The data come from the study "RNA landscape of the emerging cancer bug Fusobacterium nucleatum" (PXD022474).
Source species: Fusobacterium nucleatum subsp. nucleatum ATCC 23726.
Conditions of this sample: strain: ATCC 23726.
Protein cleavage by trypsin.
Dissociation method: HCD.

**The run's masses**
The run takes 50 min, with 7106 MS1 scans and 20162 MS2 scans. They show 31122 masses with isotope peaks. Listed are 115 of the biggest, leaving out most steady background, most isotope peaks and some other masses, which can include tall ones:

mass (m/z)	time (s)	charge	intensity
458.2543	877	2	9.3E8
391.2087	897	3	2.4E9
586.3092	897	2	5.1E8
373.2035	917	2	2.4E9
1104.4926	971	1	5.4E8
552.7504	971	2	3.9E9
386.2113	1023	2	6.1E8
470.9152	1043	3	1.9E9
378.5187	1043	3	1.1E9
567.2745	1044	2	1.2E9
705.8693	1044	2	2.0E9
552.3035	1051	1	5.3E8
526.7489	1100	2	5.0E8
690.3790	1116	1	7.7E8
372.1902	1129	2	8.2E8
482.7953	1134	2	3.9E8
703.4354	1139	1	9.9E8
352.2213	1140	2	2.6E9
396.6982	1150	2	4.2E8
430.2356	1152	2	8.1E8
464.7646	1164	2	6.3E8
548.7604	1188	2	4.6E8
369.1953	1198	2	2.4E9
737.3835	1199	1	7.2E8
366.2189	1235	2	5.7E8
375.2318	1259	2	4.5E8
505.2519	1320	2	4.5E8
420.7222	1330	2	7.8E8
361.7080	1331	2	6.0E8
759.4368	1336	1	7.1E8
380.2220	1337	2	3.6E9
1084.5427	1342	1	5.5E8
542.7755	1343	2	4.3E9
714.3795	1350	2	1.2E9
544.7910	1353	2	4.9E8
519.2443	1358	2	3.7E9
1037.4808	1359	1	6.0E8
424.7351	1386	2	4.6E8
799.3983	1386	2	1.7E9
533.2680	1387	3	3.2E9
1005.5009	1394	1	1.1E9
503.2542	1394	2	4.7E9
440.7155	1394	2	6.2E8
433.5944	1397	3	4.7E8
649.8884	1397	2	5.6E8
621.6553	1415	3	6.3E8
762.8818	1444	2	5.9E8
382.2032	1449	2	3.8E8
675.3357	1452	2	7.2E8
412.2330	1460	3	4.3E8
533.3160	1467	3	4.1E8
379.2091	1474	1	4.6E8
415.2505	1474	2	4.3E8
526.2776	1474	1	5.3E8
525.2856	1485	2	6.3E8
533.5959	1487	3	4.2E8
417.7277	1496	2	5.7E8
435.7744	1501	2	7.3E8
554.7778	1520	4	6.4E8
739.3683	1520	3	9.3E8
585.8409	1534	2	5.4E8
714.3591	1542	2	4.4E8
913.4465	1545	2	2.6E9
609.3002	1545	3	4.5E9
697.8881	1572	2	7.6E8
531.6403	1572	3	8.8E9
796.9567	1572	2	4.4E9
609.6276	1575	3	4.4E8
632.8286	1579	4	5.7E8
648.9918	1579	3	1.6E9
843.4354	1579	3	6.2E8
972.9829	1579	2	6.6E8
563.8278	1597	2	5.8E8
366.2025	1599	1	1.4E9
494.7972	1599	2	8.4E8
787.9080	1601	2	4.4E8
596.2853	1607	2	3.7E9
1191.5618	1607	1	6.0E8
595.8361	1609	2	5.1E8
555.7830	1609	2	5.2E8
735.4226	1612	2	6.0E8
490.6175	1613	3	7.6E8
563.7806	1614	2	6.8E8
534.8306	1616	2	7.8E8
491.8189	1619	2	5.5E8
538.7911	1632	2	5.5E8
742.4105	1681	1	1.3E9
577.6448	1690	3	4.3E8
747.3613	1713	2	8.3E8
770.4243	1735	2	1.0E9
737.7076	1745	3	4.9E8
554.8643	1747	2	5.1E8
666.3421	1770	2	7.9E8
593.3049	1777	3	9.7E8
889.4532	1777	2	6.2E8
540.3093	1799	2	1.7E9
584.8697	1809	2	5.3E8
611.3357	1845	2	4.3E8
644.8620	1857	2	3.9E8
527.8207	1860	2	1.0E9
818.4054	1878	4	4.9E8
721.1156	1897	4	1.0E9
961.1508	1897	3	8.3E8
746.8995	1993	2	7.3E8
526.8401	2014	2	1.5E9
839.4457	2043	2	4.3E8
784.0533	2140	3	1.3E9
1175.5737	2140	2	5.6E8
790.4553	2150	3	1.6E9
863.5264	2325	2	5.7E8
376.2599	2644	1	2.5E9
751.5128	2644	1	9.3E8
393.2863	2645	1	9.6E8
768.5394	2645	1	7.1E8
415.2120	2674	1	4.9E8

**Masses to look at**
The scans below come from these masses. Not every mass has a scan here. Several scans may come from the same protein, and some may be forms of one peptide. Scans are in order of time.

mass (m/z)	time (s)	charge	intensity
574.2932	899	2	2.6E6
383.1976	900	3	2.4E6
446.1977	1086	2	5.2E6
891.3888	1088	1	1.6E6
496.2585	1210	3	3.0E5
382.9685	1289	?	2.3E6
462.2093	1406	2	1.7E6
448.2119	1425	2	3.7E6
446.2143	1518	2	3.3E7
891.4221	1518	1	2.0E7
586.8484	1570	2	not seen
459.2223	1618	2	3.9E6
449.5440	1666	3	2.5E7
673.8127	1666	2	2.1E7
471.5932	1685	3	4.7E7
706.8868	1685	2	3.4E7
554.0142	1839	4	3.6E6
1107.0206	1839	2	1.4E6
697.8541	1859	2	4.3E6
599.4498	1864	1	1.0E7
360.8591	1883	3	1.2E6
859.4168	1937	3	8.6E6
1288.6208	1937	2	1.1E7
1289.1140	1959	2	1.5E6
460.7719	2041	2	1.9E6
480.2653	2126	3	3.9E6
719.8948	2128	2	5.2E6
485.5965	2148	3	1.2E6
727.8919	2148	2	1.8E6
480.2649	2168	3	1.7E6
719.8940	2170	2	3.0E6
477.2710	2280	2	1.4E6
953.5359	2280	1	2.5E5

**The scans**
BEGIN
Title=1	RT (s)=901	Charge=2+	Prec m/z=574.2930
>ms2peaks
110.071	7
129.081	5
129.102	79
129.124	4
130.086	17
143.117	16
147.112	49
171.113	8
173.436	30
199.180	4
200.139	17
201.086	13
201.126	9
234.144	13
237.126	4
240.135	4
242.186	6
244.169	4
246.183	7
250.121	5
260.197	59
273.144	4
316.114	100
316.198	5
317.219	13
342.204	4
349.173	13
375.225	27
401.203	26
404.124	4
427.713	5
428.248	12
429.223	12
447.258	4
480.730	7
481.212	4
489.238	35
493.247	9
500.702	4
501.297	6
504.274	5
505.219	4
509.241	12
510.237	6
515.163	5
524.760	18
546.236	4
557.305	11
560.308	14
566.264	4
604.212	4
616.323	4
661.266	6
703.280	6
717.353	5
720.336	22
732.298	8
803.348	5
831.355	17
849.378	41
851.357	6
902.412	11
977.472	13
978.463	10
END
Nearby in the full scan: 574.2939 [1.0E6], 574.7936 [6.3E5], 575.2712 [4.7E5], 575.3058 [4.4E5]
Best match: VAKEC(cam)GADAVK 99%
Assignments: 129.102 -> y1-H2O, 130.086 -> y1-NH3, 143.117 -> a2, 147.112 -> y1, 171.113 -> b2, 246.183 -> y2, 317.219 -> y3, 404.124 -> int. C(cam)GAD, 428.248 -> b4, 480.730 -> y9-NH3++, 489.238 -> y9++, 524.760 -> y10++, 560.308 -> y6, 720.336 -> y7, 831.355 -> b8, 849.378 -> y8, 902.412 -> b9, 977.472 -> y9

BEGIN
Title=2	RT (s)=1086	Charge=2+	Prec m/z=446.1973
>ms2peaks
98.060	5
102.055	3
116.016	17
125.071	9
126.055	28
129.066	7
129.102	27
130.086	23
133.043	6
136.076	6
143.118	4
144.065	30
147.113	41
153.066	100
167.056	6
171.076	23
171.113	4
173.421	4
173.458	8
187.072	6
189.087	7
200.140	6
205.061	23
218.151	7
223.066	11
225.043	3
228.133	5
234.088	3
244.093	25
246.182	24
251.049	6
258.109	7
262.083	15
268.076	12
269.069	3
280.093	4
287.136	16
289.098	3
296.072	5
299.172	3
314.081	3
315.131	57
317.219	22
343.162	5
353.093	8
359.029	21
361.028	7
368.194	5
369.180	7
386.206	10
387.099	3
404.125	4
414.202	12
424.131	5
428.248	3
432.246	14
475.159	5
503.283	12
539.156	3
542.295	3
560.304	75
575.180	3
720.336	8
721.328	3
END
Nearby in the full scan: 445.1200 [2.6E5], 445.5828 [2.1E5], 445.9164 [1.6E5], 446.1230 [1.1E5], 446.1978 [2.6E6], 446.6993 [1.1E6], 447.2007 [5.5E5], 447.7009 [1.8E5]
Compared with scan 1, this peptide measures about 256.19 Da lighter. Recurring here: that scan's y1, y2, y3, y6 and y7.
Best match: (ac)-EC(cam)GADAVK 85%
Assignments: 102.055 -> imm(E), 129.102 -> y1-H2O, 130.086 -> y1-NH3, 133.043 -> imm(C(cam)), 144.065 -> a1, 147.113 -> y1, 244.093 -> int. GAD, 246.182 -> y2, 258.109 -> int. ADA, 289.098 -> int. C(cam)GA, 314.081 -> b2-H2O, 315.131 -> int. GADA, 317.219 -> y3, 404.125 -> int. C(cam)GAD, 432.246 -> y4, 503.283 -> y5, 542.295 -> y6-H2O, 560.304 -> y6, 575.180 -> b5, 720.336 -> y7

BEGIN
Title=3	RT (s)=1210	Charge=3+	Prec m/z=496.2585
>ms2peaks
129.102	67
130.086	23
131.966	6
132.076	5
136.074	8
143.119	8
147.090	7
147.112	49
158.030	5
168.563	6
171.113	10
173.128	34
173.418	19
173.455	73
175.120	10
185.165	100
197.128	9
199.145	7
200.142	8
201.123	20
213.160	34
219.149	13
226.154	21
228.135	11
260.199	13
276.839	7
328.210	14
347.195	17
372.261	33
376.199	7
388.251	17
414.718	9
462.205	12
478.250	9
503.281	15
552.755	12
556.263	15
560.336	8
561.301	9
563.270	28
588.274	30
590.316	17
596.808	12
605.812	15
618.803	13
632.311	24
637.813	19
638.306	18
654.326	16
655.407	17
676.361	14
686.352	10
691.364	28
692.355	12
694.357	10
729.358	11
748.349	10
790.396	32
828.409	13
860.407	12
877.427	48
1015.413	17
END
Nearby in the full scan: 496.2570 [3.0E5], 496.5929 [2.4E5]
Best match: VIVAM(ox)EHTSN(deam)GAIK 98%
Assignments: 129.102 -> y1-H2O, 130.086 -> y1-NH3, 147.112 -> y1, 185.165 -> a2, 213.160 -> b2, 260.199 -> y2, 388.251 -> y4, 414.718 -> y8++, 503.281 -> y5, 552.755 -> y10++, 588.274 -> y11++, 590.316 -> y6, 605.812 -> y12-CH4SO++, 637.813 -> y12++, 691.364 -> y7, 694.357 -> y13++, 828.409 -> y8

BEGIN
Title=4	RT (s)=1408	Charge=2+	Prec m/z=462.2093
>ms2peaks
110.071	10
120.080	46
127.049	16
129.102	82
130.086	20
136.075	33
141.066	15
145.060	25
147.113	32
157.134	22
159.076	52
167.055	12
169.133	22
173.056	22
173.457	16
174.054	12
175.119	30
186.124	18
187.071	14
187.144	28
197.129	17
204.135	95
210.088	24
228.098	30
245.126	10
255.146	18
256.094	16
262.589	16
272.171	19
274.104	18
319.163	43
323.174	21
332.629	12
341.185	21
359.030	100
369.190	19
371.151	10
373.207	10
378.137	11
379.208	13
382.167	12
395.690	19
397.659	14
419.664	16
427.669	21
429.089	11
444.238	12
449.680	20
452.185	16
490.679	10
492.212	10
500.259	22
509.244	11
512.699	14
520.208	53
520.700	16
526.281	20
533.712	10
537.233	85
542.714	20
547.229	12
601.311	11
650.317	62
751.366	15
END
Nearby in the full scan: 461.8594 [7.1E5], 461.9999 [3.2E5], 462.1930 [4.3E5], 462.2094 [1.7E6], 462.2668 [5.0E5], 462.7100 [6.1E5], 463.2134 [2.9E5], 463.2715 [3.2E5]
Best match: DGTIW(diox)DGK 90%
Assignments: 129.102 -> y1-H2O, 130.086 -> y1-NH3, 145.060 -> a2, 147.113 -> y1, 173.056 -> b2, 186.124 -> y2-H2O, 204.135 -> y2, 256.094 -> b3-H2O, 274.104 -> b3, 319.163 -> y3, 395.690 -> y7-H2O++, 520.208 -> y4-NH3, 537.233 -> y4, 650.317 -> y5, 751.366 -> y6

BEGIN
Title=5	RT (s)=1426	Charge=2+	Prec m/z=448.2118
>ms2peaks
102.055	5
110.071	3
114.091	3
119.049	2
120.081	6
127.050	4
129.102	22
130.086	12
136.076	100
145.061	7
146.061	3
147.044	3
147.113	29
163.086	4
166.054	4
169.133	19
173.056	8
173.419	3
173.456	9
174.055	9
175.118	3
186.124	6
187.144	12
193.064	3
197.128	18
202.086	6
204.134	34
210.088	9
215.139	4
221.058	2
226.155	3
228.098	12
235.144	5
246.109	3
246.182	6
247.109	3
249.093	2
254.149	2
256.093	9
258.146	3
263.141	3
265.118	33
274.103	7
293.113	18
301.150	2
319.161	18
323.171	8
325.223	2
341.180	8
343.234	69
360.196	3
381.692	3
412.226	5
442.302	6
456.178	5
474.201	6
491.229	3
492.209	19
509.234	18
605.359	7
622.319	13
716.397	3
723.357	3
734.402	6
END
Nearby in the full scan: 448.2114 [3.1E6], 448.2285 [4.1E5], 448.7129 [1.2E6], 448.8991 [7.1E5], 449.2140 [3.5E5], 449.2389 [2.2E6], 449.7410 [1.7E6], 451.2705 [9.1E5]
Against scan 4, the neutral mass is about 28.00 Da lighter. The peaks in common include scan 4's b2, b3, y1, y2 and y3. Moved by the same mass: scan 4's y4 to 509.234, y5 to 622.319.
Best match: DGTIW(kyn)DGK 90%
Assignments: 129.102 -> y1-H2O, 130.086 -> y1-NH3, 145.061 -> a2, 147.113 -> y1, 173.056 -> b2, 186.124 -> y2-H2O, 204.134 -> y2, 246.109 -> a3, 256.093 -> b3-H2O, 274.103 -> b3, 301.150 -> y3-H2O, 319.161 -> y3, 381.692 -> y7-H2O++, 491.229 -> y4-H2O, 492.209 -> y4-NH3, 509.234 -> y4, 622.319 -> y5

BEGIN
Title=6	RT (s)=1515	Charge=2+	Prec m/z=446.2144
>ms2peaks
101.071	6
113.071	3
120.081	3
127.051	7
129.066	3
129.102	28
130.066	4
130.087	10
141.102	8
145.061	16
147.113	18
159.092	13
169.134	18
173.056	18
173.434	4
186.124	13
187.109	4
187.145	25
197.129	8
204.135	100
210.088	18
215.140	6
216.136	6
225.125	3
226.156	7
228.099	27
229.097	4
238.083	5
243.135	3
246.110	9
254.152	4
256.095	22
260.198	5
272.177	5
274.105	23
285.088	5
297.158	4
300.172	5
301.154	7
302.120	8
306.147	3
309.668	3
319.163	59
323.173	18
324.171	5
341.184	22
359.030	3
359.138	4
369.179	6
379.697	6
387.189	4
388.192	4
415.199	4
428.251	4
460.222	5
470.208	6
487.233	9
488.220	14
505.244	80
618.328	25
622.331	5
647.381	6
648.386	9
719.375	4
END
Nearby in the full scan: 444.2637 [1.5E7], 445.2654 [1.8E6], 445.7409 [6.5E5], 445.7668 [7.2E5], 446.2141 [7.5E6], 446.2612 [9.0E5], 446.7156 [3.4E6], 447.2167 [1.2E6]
Relative to scan 5, this peptide measures about 3.99 Da lighter. Recurring here: scan 5's b2, b3, y1, y2 and y3. Moved by the same mass: scan 5's y4 to 505.244, y5 to 618.328.
Best match: DGTIWDGK 99%
Assignments: 129.102 -> y1-H2O, 130.087 -> y1-NH3, 145.061 -> a2, 147.113 -> y1, 159.092 -> imm(W), 173.056 -> b2, 186.124 -> y2-H2O, 187.109 -> y2-NH3, 187.145 -> int. TI-CO, 197.129 -> int. TI-H2O, 204.135 -> y2, 215.140 -> int. TI, 246.110 -> a3, 256.095 -> b3-H2O, 272.177 -> int. IW-CO, 274.105 -> b3, 300.172 -> int. IW, 301.154 -> y3-H2O, 309.668 -> y5++, 319.163 -> y3, 359.138 -> int. WDG, 369.179 -> b4-H2O, 379.697 -> y7-H2O++, 387.189 -> b4, 415.199 -> int. IWD, 487.233 -> y4-H2O, 488.220 -> y4-NH3, 505.244 -> y4, 618.328 -> y5, 719.375 -> y6

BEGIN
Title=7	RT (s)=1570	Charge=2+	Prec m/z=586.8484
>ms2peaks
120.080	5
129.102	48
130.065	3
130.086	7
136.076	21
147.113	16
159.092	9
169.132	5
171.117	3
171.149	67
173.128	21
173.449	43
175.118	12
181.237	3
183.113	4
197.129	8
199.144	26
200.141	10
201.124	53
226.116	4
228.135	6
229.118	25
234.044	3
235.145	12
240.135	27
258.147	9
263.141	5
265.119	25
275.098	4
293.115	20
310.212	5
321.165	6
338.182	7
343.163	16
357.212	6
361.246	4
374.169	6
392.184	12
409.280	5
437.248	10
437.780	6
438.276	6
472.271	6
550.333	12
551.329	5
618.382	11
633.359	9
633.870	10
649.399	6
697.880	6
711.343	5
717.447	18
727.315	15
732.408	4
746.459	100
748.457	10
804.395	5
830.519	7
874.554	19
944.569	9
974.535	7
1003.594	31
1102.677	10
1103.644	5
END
Best match: DINIVKETIK 99%
Assignments: 129.102 -> y1-H2O, 130.086 -> y1-NH3, 147.113 -> y1, 201.124 -> a2, 229.118 -> b2, 343.163 -> b3, 361.246 -> y3, 472.271 -> y4-H2O, 618.382 -> y5, 717.447 -> y6, 830.519 -> y7, 944.569 -> y8

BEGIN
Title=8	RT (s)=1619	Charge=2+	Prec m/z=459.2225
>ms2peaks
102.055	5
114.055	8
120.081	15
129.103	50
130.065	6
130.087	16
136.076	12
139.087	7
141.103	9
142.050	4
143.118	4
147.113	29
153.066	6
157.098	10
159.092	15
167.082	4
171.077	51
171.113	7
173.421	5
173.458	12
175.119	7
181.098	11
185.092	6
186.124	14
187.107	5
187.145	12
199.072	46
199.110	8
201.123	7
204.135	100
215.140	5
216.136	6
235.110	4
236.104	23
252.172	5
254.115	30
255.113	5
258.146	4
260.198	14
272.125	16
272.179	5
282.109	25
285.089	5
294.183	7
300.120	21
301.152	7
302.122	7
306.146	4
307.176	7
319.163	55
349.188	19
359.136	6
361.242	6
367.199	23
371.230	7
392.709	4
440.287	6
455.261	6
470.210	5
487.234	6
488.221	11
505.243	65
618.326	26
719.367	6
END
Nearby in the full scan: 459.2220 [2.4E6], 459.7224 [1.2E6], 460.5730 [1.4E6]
Against scan 6, the neutral mass is about 26.02 Da heavier. Recurring here: scan 6's y1, y2, y3, y4 and y5. Moved by the same mass: that scan's b2 to 199.072, b3 to 300.120.
Best match: (+26)-DGTIWDGK 90%
Assignments: 114.055 -> a1, 129.103 -> y1-H2O, 130.087 -> y1-NH3, 142.050 -> b1, 147.113 -> y1, 159.092 -> imm(W), 171.077 -> a2, 186.124 -> y2-H2O, 187.107 -> y2-NH3, 187.145 -> int. TI-CO, 199.072 -> b2, 204.135 -> y2, 215.140 -> int. TI, 272.125 -> a3, 282.109 -> b3-H2O, 300.120 -> b3, 301.152 -> y3-H2O, 319.163 -> y3, 359.136 -> int. WDG, 487.234 -> y4-H2O, 488.221 -> y4-NH3, 505.243 -> y4, 618.326 -> y5

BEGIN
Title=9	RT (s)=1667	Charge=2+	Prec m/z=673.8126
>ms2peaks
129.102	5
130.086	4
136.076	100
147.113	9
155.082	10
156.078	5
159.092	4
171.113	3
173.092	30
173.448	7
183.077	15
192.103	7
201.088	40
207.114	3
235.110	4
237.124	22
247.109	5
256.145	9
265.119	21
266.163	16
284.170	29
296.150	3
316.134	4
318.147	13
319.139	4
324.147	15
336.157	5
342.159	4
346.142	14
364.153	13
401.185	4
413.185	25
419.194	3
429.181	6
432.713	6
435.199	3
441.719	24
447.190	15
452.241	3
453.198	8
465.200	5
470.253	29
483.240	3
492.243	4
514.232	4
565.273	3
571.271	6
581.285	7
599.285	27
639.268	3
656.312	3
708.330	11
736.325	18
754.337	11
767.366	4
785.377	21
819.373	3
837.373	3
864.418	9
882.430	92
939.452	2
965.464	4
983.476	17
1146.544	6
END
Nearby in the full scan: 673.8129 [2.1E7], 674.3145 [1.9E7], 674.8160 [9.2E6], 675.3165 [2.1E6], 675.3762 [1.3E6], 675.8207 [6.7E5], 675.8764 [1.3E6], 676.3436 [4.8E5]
Best match: EAYTPWEWHK 99%
Assignments: 129.102 -> y1-H2O, 130.086 -> y1-NH3, 136.076 -> imm(Y), 147.113 -> y1, 159.092 -> imm(W), 173.092 -> a2, 183.077 -> b2-H2O, 201.088 -> b2, 207.114 -> int. AY-CO, 235.110 -> int. AY, 237.124 -> int. YT-CO, 247.109 -> int. YT-H2O, 265.119 -> int. YT, 266.163 -> y2-H2O, 284.170 -> y2, 296.150 -> int. WH-CO, 324.147 -> int. WH, 336.157 -> a3, 346.142 -> b3-H2O, 364.153 -> b3, 413.185 -> int. PWE, 432.713 -> y6-H2O++, 441.719 -> y6++, 447.190 -> b4-H2O, 452.241 -> y3-H2O, 465.200 -> b4, 470.253 -> y3, 483.240 -> y7-H2O++, 492.243 -> y7++, 514.232 -> int. TPWE, 581.285 -> y4-H2O, 639.268 -> int. WEWH, 736.325 -> int. PWEWH, 767.366 -> y5-H2O, 785.377 -> y5, 864.418 -> y6-H2O, 882.430 -> y6, 965.464 -> y7-H2O, 983.476 -> y7, 1146.544 -> y8

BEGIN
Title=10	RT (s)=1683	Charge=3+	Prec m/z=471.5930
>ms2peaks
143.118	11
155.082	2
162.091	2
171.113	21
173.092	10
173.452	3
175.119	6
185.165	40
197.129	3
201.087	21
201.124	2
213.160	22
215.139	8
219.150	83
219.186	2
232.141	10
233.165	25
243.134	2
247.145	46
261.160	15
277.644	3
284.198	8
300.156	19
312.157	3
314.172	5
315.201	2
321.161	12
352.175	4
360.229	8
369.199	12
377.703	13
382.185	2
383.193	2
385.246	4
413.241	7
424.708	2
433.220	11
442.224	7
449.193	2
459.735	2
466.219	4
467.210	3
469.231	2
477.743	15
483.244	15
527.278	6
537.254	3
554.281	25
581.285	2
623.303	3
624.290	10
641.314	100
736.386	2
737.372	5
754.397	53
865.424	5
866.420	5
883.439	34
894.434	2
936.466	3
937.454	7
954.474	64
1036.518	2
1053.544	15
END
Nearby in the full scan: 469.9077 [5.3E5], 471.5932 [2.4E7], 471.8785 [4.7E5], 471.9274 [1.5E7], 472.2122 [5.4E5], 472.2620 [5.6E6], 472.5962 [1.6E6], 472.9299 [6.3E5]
Best match: VFIVAEISANHGR 99%
Assignments: 143.118 -> int. VA-CO, 171.113 -> int. VA, 173.092 -> int. AE-CO, 175.119 -> y1, 185.165 -> int. IV-CO, 201.087 -> int. AE, 201.124 -> int. IS, 213.160 -> int. IV, 215.139 -> int. EI-CO, 219.150 -> a2, 232.141 -> y2, 233.165 -> int. FI-CO, 243.134 -> int. EI, 247.145 -> b2, 261.160 -> int. FI, 277.644 -> y5++, 284.198 -> int. IVA, 300.156 -> int. VAE, 312.157 -> y6-H2O++, 314.172 -> int. AEI, 321.161 -> y6++, 352.175 -> y3-NH3, 360.229 -> b3, 369.199 -> y3, 377.703 -> y7++, 413.241 -> int. IVAE, 433.220 -> y8-H2O++, 442.224 -> y8++, 466.219 -> y4-NH3, 469.231 -> y9-NH3++, 477.743 -> y9++, 483.244 -> y4, 527.278 -> y10++, 537.254 -> y5-NH3, 554.281 -> y5, 623.303 -> y6-H2O, 624.290 -> y6-NH3, 641.314 -> y6, 736.386 -> y7-H2O, 737.372 -> y7-NH3, 754.397 -> y7, 865.424 -> y8-H2O, 866.420 -> y8-NH3, 883.439 -> y8, 936.466 -> y9-H2O, 937.454 -> y9-NH3, 954.474 -> y9, 1036.518 -> y10-NH3, 1053.544 -> y10

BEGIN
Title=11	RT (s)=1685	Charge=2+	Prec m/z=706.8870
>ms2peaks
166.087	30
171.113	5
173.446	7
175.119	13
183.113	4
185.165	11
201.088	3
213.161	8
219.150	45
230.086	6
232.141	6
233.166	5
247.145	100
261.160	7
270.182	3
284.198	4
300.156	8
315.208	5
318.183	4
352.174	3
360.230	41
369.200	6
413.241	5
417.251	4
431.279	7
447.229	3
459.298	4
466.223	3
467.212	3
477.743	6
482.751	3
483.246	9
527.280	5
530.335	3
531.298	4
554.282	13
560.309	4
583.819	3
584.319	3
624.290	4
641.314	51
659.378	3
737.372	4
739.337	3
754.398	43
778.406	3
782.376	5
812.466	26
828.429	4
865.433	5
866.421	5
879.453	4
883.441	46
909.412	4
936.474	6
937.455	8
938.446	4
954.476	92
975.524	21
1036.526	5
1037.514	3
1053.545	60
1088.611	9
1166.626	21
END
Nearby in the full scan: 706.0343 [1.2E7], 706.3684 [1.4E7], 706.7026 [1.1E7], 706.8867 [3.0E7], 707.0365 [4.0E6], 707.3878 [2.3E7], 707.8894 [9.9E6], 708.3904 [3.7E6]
The same neutral mass as scan 10, in a different charge state and at about the same time. Shared peaks include that scan's y5, y6, y7, y8, y9, y9++, y10 and y10++.
Best match: VFIVAEISANHGR 99%
Assignments: 171.113 -> int. VA, 175.119 -> y1, 185.165 -> int. IV-CO, 201.088 -> int. AE, 213.161 -> int. IV, 219.150 -> a2, 232.141 -> y2, 233.166 -> int. FI-CO, 247.145 -> b2, 261.160 -> int. FI, 284.198 -> int. IVA, 300.156 -> int. VAE, 352.174 -> y3-NH3, 360.230 -> b3, 369.200 -> y3, 413.241 -> int. IVAE, 459.298 -> b4, 477.743 -> y9++, 483.246 -> y4, 527.280 -> y10++, 530.335 -> b5, 554.282 -> y5, 583.819 -> y11++, 584.319 -> y11++ isotope, 624.290 -> y6-NH3, 641.314 -> y6, 659.378 -> b6, 737.372 -> y7-NH3, 754.398 -> y7, 865.433 -> y8-H2O, 866.421 -> y8-NH3, 883.441 -> y8, 936.474 -> y9-H2O, 937.455 -> y9-NH3, 954.476 -> y9, 1036.526 -> y10-NH3, 1053.545 -> y10, 1166.626 -> y11

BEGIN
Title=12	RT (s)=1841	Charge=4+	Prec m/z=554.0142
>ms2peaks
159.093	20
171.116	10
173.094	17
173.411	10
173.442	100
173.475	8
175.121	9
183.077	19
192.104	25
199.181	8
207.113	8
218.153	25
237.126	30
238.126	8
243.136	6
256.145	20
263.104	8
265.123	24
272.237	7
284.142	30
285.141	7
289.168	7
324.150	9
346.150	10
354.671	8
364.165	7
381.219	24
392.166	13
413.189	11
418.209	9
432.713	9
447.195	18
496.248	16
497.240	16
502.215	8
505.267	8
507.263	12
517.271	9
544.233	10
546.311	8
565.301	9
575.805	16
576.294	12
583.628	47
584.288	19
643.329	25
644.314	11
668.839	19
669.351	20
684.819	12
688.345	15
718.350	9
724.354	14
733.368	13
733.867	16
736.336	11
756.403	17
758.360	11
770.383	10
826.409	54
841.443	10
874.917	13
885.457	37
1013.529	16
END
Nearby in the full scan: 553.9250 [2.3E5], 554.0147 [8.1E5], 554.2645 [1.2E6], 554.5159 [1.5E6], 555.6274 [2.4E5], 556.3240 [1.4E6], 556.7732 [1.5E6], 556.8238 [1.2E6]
Best match: EAYTPWEWHKEIFDYAK 99%
Assignments: 159.093 -> imm(W), 173.094 -> a2, 183.077 -> b2-H2O, 218.153 -> y2, 381.219 -> y3, 413.189 -> int. PWE, 447.195 -> b4-H2O, 496.248 -> y4, 502.215 -> int. WEW, 575.805 -> y9++, 583.628 -> y13+++, 668.839 -> y10++, 724.354 -> y11-H2O++, 733.368 -> y11++, 733.867 -> y11++ isotope, 756.403 -> y6, 826.409 -> y12++, 885.457 -> y7, 1013.529 -> y8

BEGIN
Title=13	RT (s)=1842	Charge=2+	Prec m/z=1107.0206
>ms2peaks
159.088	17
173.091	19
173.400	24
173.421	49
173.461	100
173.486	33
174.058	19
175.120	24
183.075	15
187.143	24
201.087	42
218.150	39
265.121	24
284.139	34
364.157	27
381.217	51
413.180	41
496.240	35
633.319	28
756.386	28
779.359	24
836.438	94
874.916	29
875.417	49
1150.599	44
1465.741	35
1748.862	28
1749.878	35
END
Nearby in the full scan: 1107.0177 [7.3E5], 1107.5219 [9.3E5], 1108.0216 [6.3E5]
Same neutral mass as scan 12, at another charge and at about the same time. Recurring here: scan 12's y2, y3, y4 and y6.
Best match: EAYTPWEWHKEIFDYAK 99%
Assignments: 173.091 -> a2, 183.075 -> b2-H2O, 201.087 -> b2, 218.150 -> y2, 364.157 -> b3, 381.217 -> y3, 413.180 -> int. PWE, 496.240 -> y4, 756.386 -> y6, 874.916 -> y13++, 875.417 -> y13++ isotope, 1150.599 -> y9, 1748.862 -> y13, 1749.878 -> y13 isotope

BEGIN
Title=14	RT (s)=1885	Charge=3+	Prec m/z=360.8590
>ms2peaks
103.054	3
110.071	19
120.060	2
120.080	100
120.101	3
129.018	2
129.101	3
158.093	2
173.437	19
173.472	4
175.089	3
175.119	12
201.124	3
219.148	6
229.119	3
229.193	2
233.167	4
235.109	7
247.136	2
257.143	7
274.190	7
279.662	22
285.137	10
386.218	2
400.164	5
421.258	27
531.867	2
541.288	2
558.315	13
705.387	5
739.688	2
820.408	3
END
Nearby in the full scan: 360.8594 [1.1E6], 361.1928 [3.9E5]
Best match: FLDFHFVR 99%
Assignments: 110.071 -> imm(H), 120.080 -> imm(F), 158.093 -> y1-NH3, 175.119 -> y1, 201.124 -> int. LD-CO, 229.119 -> int. LD, 233.167 -> a2, 274.190 -> y2, 279.662 -> y4++, 285.137 -> int. FH, 400.164 -> int. DFH, 421.258 -> y3, 541.288 -> y4-NH3, 558.315 -> y4, 705.387 -> y5, 820.408 -> y6

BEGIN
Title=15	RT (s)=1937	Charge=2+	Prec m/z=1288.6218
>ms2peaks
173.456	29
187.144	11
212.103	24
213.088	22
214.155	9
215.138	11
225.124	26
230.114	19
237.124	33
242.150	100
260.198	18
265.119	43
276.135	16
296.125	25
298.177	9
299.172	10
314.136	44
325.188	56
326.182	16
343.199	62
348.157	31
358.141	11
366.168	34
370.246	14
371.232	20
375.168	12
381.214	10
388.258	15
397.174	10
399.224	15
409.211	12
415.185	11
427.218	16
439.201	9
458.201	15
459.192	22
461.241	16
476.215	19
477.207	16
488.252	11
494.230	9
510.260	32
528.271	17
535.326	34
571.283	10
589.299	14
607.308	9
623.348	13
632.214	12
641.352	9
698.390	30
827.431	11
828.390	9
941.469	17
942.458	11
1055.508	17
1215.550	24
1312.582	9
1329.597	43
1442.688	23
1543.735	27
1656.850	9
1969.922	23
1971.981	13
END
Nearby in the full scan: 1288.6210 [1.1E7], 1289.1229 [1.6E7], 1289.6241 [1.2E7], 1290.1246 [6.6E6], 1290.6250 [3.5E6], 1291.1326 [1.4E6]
Best match: IQTYTPDTLTLNC(cam)NNEYFQIK 99%
Assignments: 187.144 -> int. TL-CO, 212.103 -> int. QT-H2O, 213.088 -> int. PD, 214.155 -> a2, 215.138 -> int. TL, 225.124 -> b2-NH3, 230.114 -> int. QT, 237.124 -> int. TY-CO, 242.150 -> b2, 260.198 -> y2, 265.119 -> int. TY, 276.135 -> int. FQ, 296.125 -> int. TPD-H2O, 314.136 -> int. TPD, 325.188 -> b3-H2O, 343.199 -> b3, 348.157 -> int. TYT-H2O, 366.168 -> int. TYT, 370.246 -> y3-H2O, 371.232 -> y3-NH3, 388.258 -> y3, 415.185 -> int. TPDT, 427.218 -> int. PDTL, 439.201 -> int. YFQ, 488.252 -> b4-H2O, 528.271 -> int. PDTLT, 535.326 -> y4, 589.299 -> b5-H2O, 607.308 -> b5, 641.352 -> int. PDTLTL, 698.390 -> y5, 827.431 -> y6, 941.469 -> y7, 1055.508 -> y8, 1215.550 -> y9, 1312.582 -> y10-NH3, 1329.597 -> y10, 1442.688 -> y11, 1543.735 -> y12, 1969.922 -> y16

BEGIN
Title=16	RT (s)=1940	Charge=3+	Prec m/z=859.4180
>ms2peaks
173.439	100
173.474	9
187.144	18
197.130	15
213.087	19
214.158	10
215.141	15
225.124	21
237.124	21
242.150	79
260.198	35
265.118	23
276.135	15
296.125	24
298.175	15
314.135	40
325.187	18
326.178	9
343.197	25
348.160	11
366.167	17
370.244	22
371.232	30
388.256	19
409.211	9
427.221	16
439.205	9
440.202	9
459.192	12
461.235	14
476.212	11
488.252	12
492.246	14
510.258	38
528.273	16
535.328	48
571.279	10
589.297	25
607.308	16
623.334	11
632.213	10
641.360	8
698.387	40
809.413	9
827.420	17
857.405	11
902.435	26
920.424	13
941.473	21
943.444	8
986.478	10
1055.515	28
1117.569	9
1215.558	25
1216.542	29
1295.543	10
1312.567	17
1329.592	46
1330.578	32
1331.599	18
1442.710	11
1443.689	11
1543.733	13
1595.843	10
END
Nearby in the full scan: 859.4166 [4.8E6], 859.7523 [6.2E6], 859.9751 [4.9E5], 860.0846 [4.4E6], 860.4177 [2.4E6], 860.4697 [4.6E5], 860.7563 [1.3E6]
The same neutral mass as scan 15, at another charge and at about the same time. Shared peaks include that scan's y4, y5, y6, y7, y8, y9, y10 and y12.
Best match: IQTYTPDTLTLNC(cam)NNEYFQIK 99%
Assignments: 187.144 -> int. TL-CO, 197.130 -> int. TL-H2O, 213.087 -> int. PD, 214.158 -> a2, 215.141 -> int. TL, 225.124 -> b2-NH3, 237.124 -> int. TY-CO, 242.150 -> b2, 260.198 -> y2, 265.118 -> int. TY, 276.135 -> int. FQ, 296.125 -> int. TPD-H2O, 314.135 -> int. TPD, 325.187 -> b3-H2O, 343.197 -> b3, 366.167 -> int. TYT, 370.244 -> y3-H2O, 371.232 -> y3-NH3, 388.256 -> y3, 427.221 -> int. PDTL, 488.252 -> b4-H2O, 535.328 -> y4, 589.297 -> b5-H2O, 607.308 -> b5, 698.387 -> y5, 809.413 -> y6-H2O, 827.420 -> y6, 902.435 -> b8-H2O, 941.473 -> y7, 1055.515 -> y8, 1215.558 -> y9, 1312.567 -> y10-NH3, 1329.592 -> y10, 1543.733 -> y12

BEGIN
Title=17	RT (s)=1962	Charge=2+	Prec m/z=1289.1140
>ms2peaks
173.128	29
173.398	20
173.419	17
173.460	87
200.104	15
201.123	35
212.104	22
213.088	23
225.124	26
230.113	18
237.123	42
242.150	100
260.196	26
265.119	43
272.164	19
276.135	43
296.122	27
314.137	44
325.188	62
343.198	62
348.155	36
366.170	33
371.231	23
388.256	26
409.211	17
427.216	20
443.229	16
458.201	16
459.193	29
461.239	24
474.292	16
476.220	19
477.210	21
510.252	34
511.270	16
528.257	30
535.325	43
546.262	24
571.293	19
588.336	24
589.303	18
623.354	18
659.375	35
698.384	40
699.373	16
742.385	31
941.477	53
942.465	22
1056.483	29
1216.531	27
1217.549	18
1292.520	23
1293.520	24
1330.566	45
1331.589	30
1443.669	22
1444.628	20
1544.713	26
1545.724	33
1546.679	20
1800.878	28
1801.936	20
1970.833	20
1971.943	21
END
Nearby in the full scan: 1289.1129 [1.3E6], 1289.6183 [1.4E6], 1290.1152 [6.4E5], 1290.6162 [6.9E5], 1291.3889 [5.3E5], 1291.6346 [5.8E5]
Relative to scan 16, this peptide measures about 0.98 Da heavier. The peaks in common include scan 16's b2, b3, y2, y3, y4, y5 and y7. Moved by the same mass: scan 16's y8 to 1056.483, y9 to 1216.531, y10 to 1330.566, y12 to 1544.713.
Best match: IQTYTPDTLTLNC(cam)N(deam)NEYFQIK 85%; alternatively IQTYTPDTLTLNC(cam)NN(deam)EYFQIK 10%
Same sequence; the site is what is uncertain.
Assignments, taking the likeliest candidate: 225.124 -> b2-NH3, 242.150 -> b2, 260.196 -> y2, 296.122 -> int. TPD-H2O, 314.137 -> int. TPD, 325.188 -> b3-H2O, 343.198 -> b3, 371.231 -> y3-NH3, 388.256 -> y3, 427.216 -> int. PDTL, 535.325 -> y4, 589.303 -> b5-H2O, 698.384 -> y5, 941.477 -> y7, 1056.483 -> y8, 1216.531 -> y9, 1330.566 -> y10, 1443.669 -> y11, 1544.713 -> y12, 1545.724 -> y12 isotope

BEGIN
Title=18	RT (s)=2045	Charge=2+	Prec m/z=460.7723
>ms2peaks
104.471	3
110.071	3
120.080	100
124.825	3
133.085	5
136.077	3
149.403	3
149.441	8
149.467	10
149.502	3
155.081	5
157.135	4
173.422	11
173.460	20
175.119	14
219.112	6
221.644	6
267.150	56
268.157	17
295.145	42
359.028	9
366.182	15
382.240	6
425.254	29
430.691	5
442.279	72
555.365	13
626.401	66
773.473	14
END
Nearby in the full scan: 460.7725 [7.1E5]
Best match: FFAIPGLR 99%
Assignments: 120.080 -> imm(F), 155.081 -> int. PG, 175.119 -> y1, 219.112 -> int. FA, 221.644 -> y4++, 267.150 -> a2, 295.145 -> b2, 366.182 -> b3, 425.254 -> y4-NH3, 442.279 -> y4, 555.365 -> y5, 626.401 -> y6, 773.473 -> y7

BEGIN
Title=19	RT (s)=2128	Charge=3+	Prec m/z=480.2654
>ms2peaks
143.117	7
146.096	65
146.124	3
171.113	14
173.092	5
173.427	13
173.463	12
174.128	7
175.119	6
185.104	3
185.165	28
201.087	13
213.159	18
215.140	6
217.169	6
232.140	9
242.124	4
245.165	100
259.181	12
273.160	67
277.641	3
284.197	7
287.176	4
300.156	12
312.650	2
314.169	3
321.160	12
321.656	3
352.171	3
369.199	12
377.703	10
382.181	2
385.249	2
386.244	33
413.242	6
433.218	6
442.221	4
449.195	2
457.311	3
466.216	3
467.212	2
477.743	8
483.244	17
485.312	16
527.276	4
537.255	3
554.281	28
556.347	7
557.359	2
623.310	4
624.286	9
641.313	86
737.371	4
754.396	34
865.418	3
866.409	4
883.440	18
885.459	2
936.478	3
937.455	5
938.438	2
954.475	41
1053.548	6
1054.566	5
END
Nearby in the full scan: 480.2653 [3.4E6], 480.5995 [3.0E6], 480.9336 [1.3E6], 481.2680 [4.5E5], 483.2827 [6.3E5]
Compared with scan 11, the neutral mass is about 26.01 Da heavier. Recurring here: scan 11's y5, y6, y7, y8, y9, y9++, y10 and y10++. Shifted by that mass: that scan's b2 to 273.160, b3 to 386.244, b4 to 485.312, b5 to 556.347.
Best match: (+26)-VFIVAEISANHGR 90%
Assignments: 143.117 -> int. VA-CO, 171.113 -> int. VA, 173.092 -> int. AE-CO, 175.119 -> y1, 185.104 -> y3++, 185.165 -> int. IV-CO, 201.087 -> int. AE, 213.159 -> int. IV, 232.140 -> y2, 242.124 -> y4++, 245.165 -> a2, 273.160 -> b2, 277.641 -> y5++, 284.197 -> int. IVA, 300.156 -> int. VAE, 312.650 -> y6-NH3++, 314.169 -> int. AEI, 321.160 -> y6++, 352.171 -> y3-NH3, 369.199 -> y3, 377.703 -> y7++, 386.244 -> b3, 413.242 -> int. IVAE, 433.218 -> y8-H2O++, 442.221 -> y8++, 466.216 -> y4-NH3, 477.743 -> y9++, 483.244 -> y4, 485.312 -> b4, 527.276 -> y10++, 537.255 -> y5-NH3, 554.281 -> y5, 556.347 -> b5, 624.286 -> y6-NH3, 641.313 -> y6, 737.371 -> y7-NH3, 754.396 -> y7, 865.418 -> y8-H2O, 866.409 -> y8-NH3, 883.440 -> y8, 936.478 -> y9-H2O, 937.455 -> y9-NH3, 954.475 -> y9, 1053.548 -> y10

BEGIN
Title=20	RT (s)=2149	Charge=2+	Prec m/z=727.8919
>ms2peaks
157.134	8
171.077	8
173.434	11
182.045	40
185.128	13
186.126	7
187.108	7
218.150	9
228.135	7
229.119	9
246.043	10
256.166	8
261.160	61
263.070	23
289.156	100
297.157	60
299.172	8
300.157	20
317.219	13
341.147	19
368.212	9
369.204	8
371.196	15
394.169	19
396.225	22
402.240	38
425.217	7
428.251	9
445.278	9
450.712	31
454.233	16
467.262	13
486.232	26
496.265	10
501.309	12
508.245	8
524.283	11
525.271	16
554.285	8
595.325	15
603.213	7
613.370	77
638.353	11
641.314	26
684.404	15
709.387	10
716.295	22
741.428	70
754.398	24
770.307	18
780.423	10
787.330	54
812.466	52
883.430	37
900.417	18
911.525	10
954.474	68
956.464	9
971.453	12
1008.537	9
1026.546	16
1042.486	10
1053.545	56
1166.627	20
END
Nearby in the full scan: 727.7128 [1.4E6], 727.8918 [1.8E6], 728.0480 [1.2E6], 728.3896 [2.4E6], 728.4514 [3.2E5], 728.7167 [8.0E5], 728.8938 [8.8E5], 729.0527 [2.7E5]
Compared with scan 11, this peptide measures about 42.01 Da heavier. Shared peaks include scan 11's y3, y5, y6, y7, y8, y9, y10 and y11. Shifted by that mass: scan 11's b2 to 289.156, b3 to 402.240, b4 to 501.309.
Best match: (ac)-VFIVAEISANHGR 70%
Assignments: 261.160 -> a2, 289.156 -> b2, 300.157 -> int. VAE, 369.204 -> y3, 402.240 -> b3, 501.309 -> b4, 554.285 -> y5, 641.314 -> y6, 754.398 -> y7, 883.430 -> y8, 954.474 -> y9, 1053.545 -> y10, 1166.627 -> y11

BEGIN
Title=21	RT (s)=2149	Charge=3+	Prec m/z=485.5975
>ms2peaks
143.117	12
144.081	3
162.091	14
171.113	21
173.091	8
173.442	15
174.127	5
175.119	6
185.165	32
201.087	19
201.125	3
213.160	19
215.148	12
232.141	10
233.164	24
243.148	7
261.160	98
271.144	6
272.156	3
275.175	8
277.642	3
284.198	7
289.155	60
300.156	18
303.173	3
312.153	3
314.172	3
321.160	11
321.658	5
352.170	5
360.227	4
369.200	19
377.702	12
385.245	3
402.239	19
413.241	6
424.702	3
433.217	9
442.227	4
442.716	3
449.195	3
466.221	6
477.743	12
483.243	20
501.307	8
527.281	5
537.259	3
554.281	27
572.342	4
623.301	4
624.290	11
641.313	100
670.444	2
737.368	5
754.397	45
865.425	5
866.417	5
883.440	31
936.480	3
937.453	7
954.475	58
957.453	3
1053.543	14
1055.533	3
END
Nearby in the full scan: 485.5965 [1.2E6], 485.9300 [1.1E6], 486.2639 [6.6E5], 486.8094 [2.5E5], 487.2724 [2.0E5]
Against scan 11, the neutral mass is about 42.01 Da heavier. The peaks in common include that scan's y5, y6, y7, y8, y9, y9++, y10 and y10++. Shifted by that mass: scan 11's b2 to 289.155, b3 to 402.239, b4 to 501.307, b5 to 572.342.
Best match: (ac)-VFIVAEISANHGR 90%
Assignments: 143.117 -> int. VA-CO, 171.113 -> int. VA, 173.091 -> int. AE-CO, 175.119 -> y1, 185.165 -> int. IV-CO, 201.087 -> int. AE, 201.125 -> int. IS, 213.160 -> int. IV, 232.141 -> y2, 261.160 -> a2, 271.144 -> b2-H2O, 277.642 -> y5++, 284.198 -> int. IVA, 289.155 -> b2, 300.156 -> int. VAE, 312.153 -> y6-H2O++, 314.172 -> int. AEI, 321.160 -> y6++, 352.170 -> y3-NH3, 360.227 -> int. FIV, 369.200 -> y3, 377.702 -> y7++, 402.239 -> b3, 413.241 -> int. IVAE, 433.217 -> y8-H2O++, 442.227 -> y8++, 466.221 -> y4-NH3, 477.743 -> y9++, 483.243 -> y4, 501.307 -> b4, 527.281 -> y10++, 537.259 -> y5-NH3, 554.281 -> y5, 572.342 -> b5, 623.301 -> y6-H2O, 624.290 -> y6-NH3, 641.313 -> y6, 737.368 -> y7-NH3, 754.397 -> y7, 865.425 -> y8-H2O, 866.417 -> y8-NH3, 883.440 -> y8, 937.453 -> y9-NH3, 954.475 -> y9, 1053.543 -> y10

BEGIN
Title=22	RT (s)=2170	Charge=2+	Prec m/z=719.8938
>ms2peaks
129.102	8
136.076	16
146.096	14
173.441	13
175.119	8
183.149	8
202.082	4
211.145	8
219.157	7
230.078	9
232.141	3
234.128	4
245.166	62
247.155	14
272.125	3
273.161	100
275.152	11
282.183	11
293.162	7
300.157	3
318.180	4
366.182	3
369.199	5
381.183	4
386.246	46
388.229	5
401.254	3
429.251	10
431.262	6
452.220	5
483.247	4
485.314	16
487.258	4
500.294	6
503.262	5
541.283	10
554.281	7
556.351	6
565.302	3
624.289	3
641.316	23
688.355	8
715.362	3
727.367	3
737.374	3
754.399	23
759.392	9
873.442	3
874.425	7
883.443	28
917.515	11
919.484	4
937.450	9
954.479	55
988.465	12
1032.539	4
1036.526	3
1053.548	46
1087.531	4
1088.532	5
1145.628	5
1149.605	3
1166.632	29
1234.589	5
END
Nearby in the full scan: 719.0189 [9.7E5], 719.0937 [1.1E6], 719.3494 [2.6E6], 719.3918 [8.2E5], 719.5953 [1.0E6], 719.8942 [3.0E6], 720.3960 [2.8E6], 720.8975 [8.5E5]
The same neutral mass as scan 19, at another charge. The peaks in common include scan 19's y3, y4, y5, y6, y7, y8, y9 and y10.
Best match: (+26)-VFIVAEISANHGR 85%
Assignments: 175.119 -> y1, 232.141 -> y2, 245.166 -> a2, 273.161 -> b2, 300.157 -> int. VAE, 369.199 -> y3, 386.246 -> b3, 483.247 -> y4, 485.314 -> b4, 554.281 -> y5, 556.351 -> b5, 624.289 -> y6-NH3, 641.316 -> y6, 737.374 -> y7-NH3, 754.399 -> y7, 883.443 -> y8, 937.450 -> y9-NH3, 954.479 -> y9, 1036.526 -> y10-NH3, 1053.548 -> y10, 1149.605 -> y11-NH3, 1166.632 -> y11

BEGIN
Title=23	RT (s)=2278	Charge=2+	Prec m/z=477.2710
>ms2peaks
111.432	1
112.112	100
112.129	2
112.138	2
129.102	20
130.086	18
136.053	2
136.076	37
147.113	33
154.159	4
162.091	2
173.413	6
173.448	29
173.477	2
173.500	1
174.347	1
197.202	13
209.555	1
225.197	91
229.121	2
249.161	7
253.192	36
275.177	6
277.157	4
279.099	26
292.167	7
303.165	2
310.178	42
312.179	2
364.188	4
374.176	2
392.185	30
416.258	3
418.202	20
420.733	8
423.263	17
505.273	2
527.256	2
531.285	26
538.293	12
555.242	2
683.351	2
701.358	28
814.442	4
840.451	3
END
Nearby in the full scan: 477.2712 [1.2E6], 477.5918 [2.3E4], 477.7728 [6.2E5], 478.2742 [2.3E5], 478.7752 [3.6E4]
Best match: (+26)-ILYDLYK 90%
Assignments: 112.112 -> a1, 129.102 -> y1-H2O, 130.086 -> y1-NH3, 136.076 -> imm(Y), 147.113 -> y1, 225.197 -> a2, 229.121 -> int. DL, 249.161 -> int. LY-CO, 253.192 -> b2, 277.157 -> int. LY, 279.099 -> int. YD, 292.167 -> y2-H2O, 310.178 -> y2, 392.185 -> int. LYD, 416.258 -> b3, 423.263 -> y3, 531.285 -> b4, 538.293 -> y4, 683.351 -> y5-H2O, 701.358 -> y5, 814.442 -> y6

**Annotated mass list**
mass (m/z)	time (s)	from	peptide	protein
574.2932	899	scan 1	VAKEC(cam)GADAVK	pseI
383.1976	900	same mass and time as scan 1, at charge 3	VAKEC(cam)GADAVK	pseI
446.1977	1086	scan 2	(ac)-EC(cam)GADAVK	pseI
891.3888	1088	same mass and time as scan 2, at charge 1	(ac)-EC(cam)GADAVK	pseI
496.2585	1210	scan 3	VIVAM(ox)EHTSN(deam)GAIK	dxnH2
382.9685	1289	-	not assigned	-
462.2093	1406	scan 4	DGTIW(diox)DGK	pseI
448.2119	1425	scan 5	DGTIW(kyn)DGK	pseI
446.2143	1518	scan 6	DGTIWDGK	pseI
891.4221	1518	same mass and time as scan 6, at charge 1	DGTIWDGK	pseI
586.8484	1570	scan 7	DINIVKETIK	pseI
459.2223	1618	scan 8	(+26)-DGTIWDGK	pseI
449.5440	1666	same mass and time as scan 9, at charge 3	EAYTPWEWHK	pseI
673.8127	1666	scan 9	EAYTPWEWHK	pseI
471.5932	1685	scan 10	VFIVAEISANHGR	pseI
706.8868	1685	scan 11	VFIVAEISANHGR	pseI
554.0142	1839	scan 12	EAYTPWEWHKEIFDYAK	pseI
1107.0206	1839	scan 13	EAYTPWEWHKEIFDYAK	pseI
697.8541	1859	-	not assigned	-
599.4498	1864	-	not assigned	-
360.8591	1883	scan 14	FLDFHFVR	Aminotransferase, class I/II (D5RA15)
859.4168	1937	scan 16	IQTYTPDTLTLNC(cam)NNEYFQIK	pseI
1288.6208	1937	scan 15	IQTYTPDTLTLNC(cam)NNEYFQIK	pseI
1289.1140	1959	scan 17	IQTYTPDTLTLNC(cam)N(deam)NEYFQIK (site uncertain)	pseI
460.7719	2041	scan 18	FFAIPGLR	Aminotransferase, class I/II (D5RA15)
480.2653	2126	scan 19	(+26)-VFIVAEISANHGR	pseI
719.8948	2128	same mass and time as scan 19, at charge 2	(+26)-VFIVAEISANHGR	pseI
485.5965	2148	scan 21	(ac)-VFIVAEISANHGR	pseI
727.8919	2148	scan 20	(ac)-VFIVAEISANHGR (uncertain)	pseI, if the peptide is right
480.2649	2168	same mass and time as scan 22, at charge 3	(+26)-VFIVAEISANHGR	pseI
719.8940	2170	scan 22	(+26)-VFIVAEISANHGR	pseI
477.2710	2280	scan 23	(+26)-ILYDLYK	pseI
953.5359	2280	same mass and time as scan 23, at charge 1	(+26)-ILYDLYK	pseI

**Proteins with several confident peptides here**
- Scans 1, 2, 4, 5, 6, 7, 8, 9, 10, 11, 12, 13, 15, 16, 17, 19, 21, 22 and 23: 9 peptides of Pseudaminic acid synthase (pseI, D5RFF8). These scans cover residues 171-257 of its 508 residues. Scan 20 may belong here too.
- Scans 14 and 18: 2 peptides of Aminotransferase, class I/II (HMPREF0397_0050, D5RA15). These scans cover residues 213-220 and 327-334 of its 357 residues.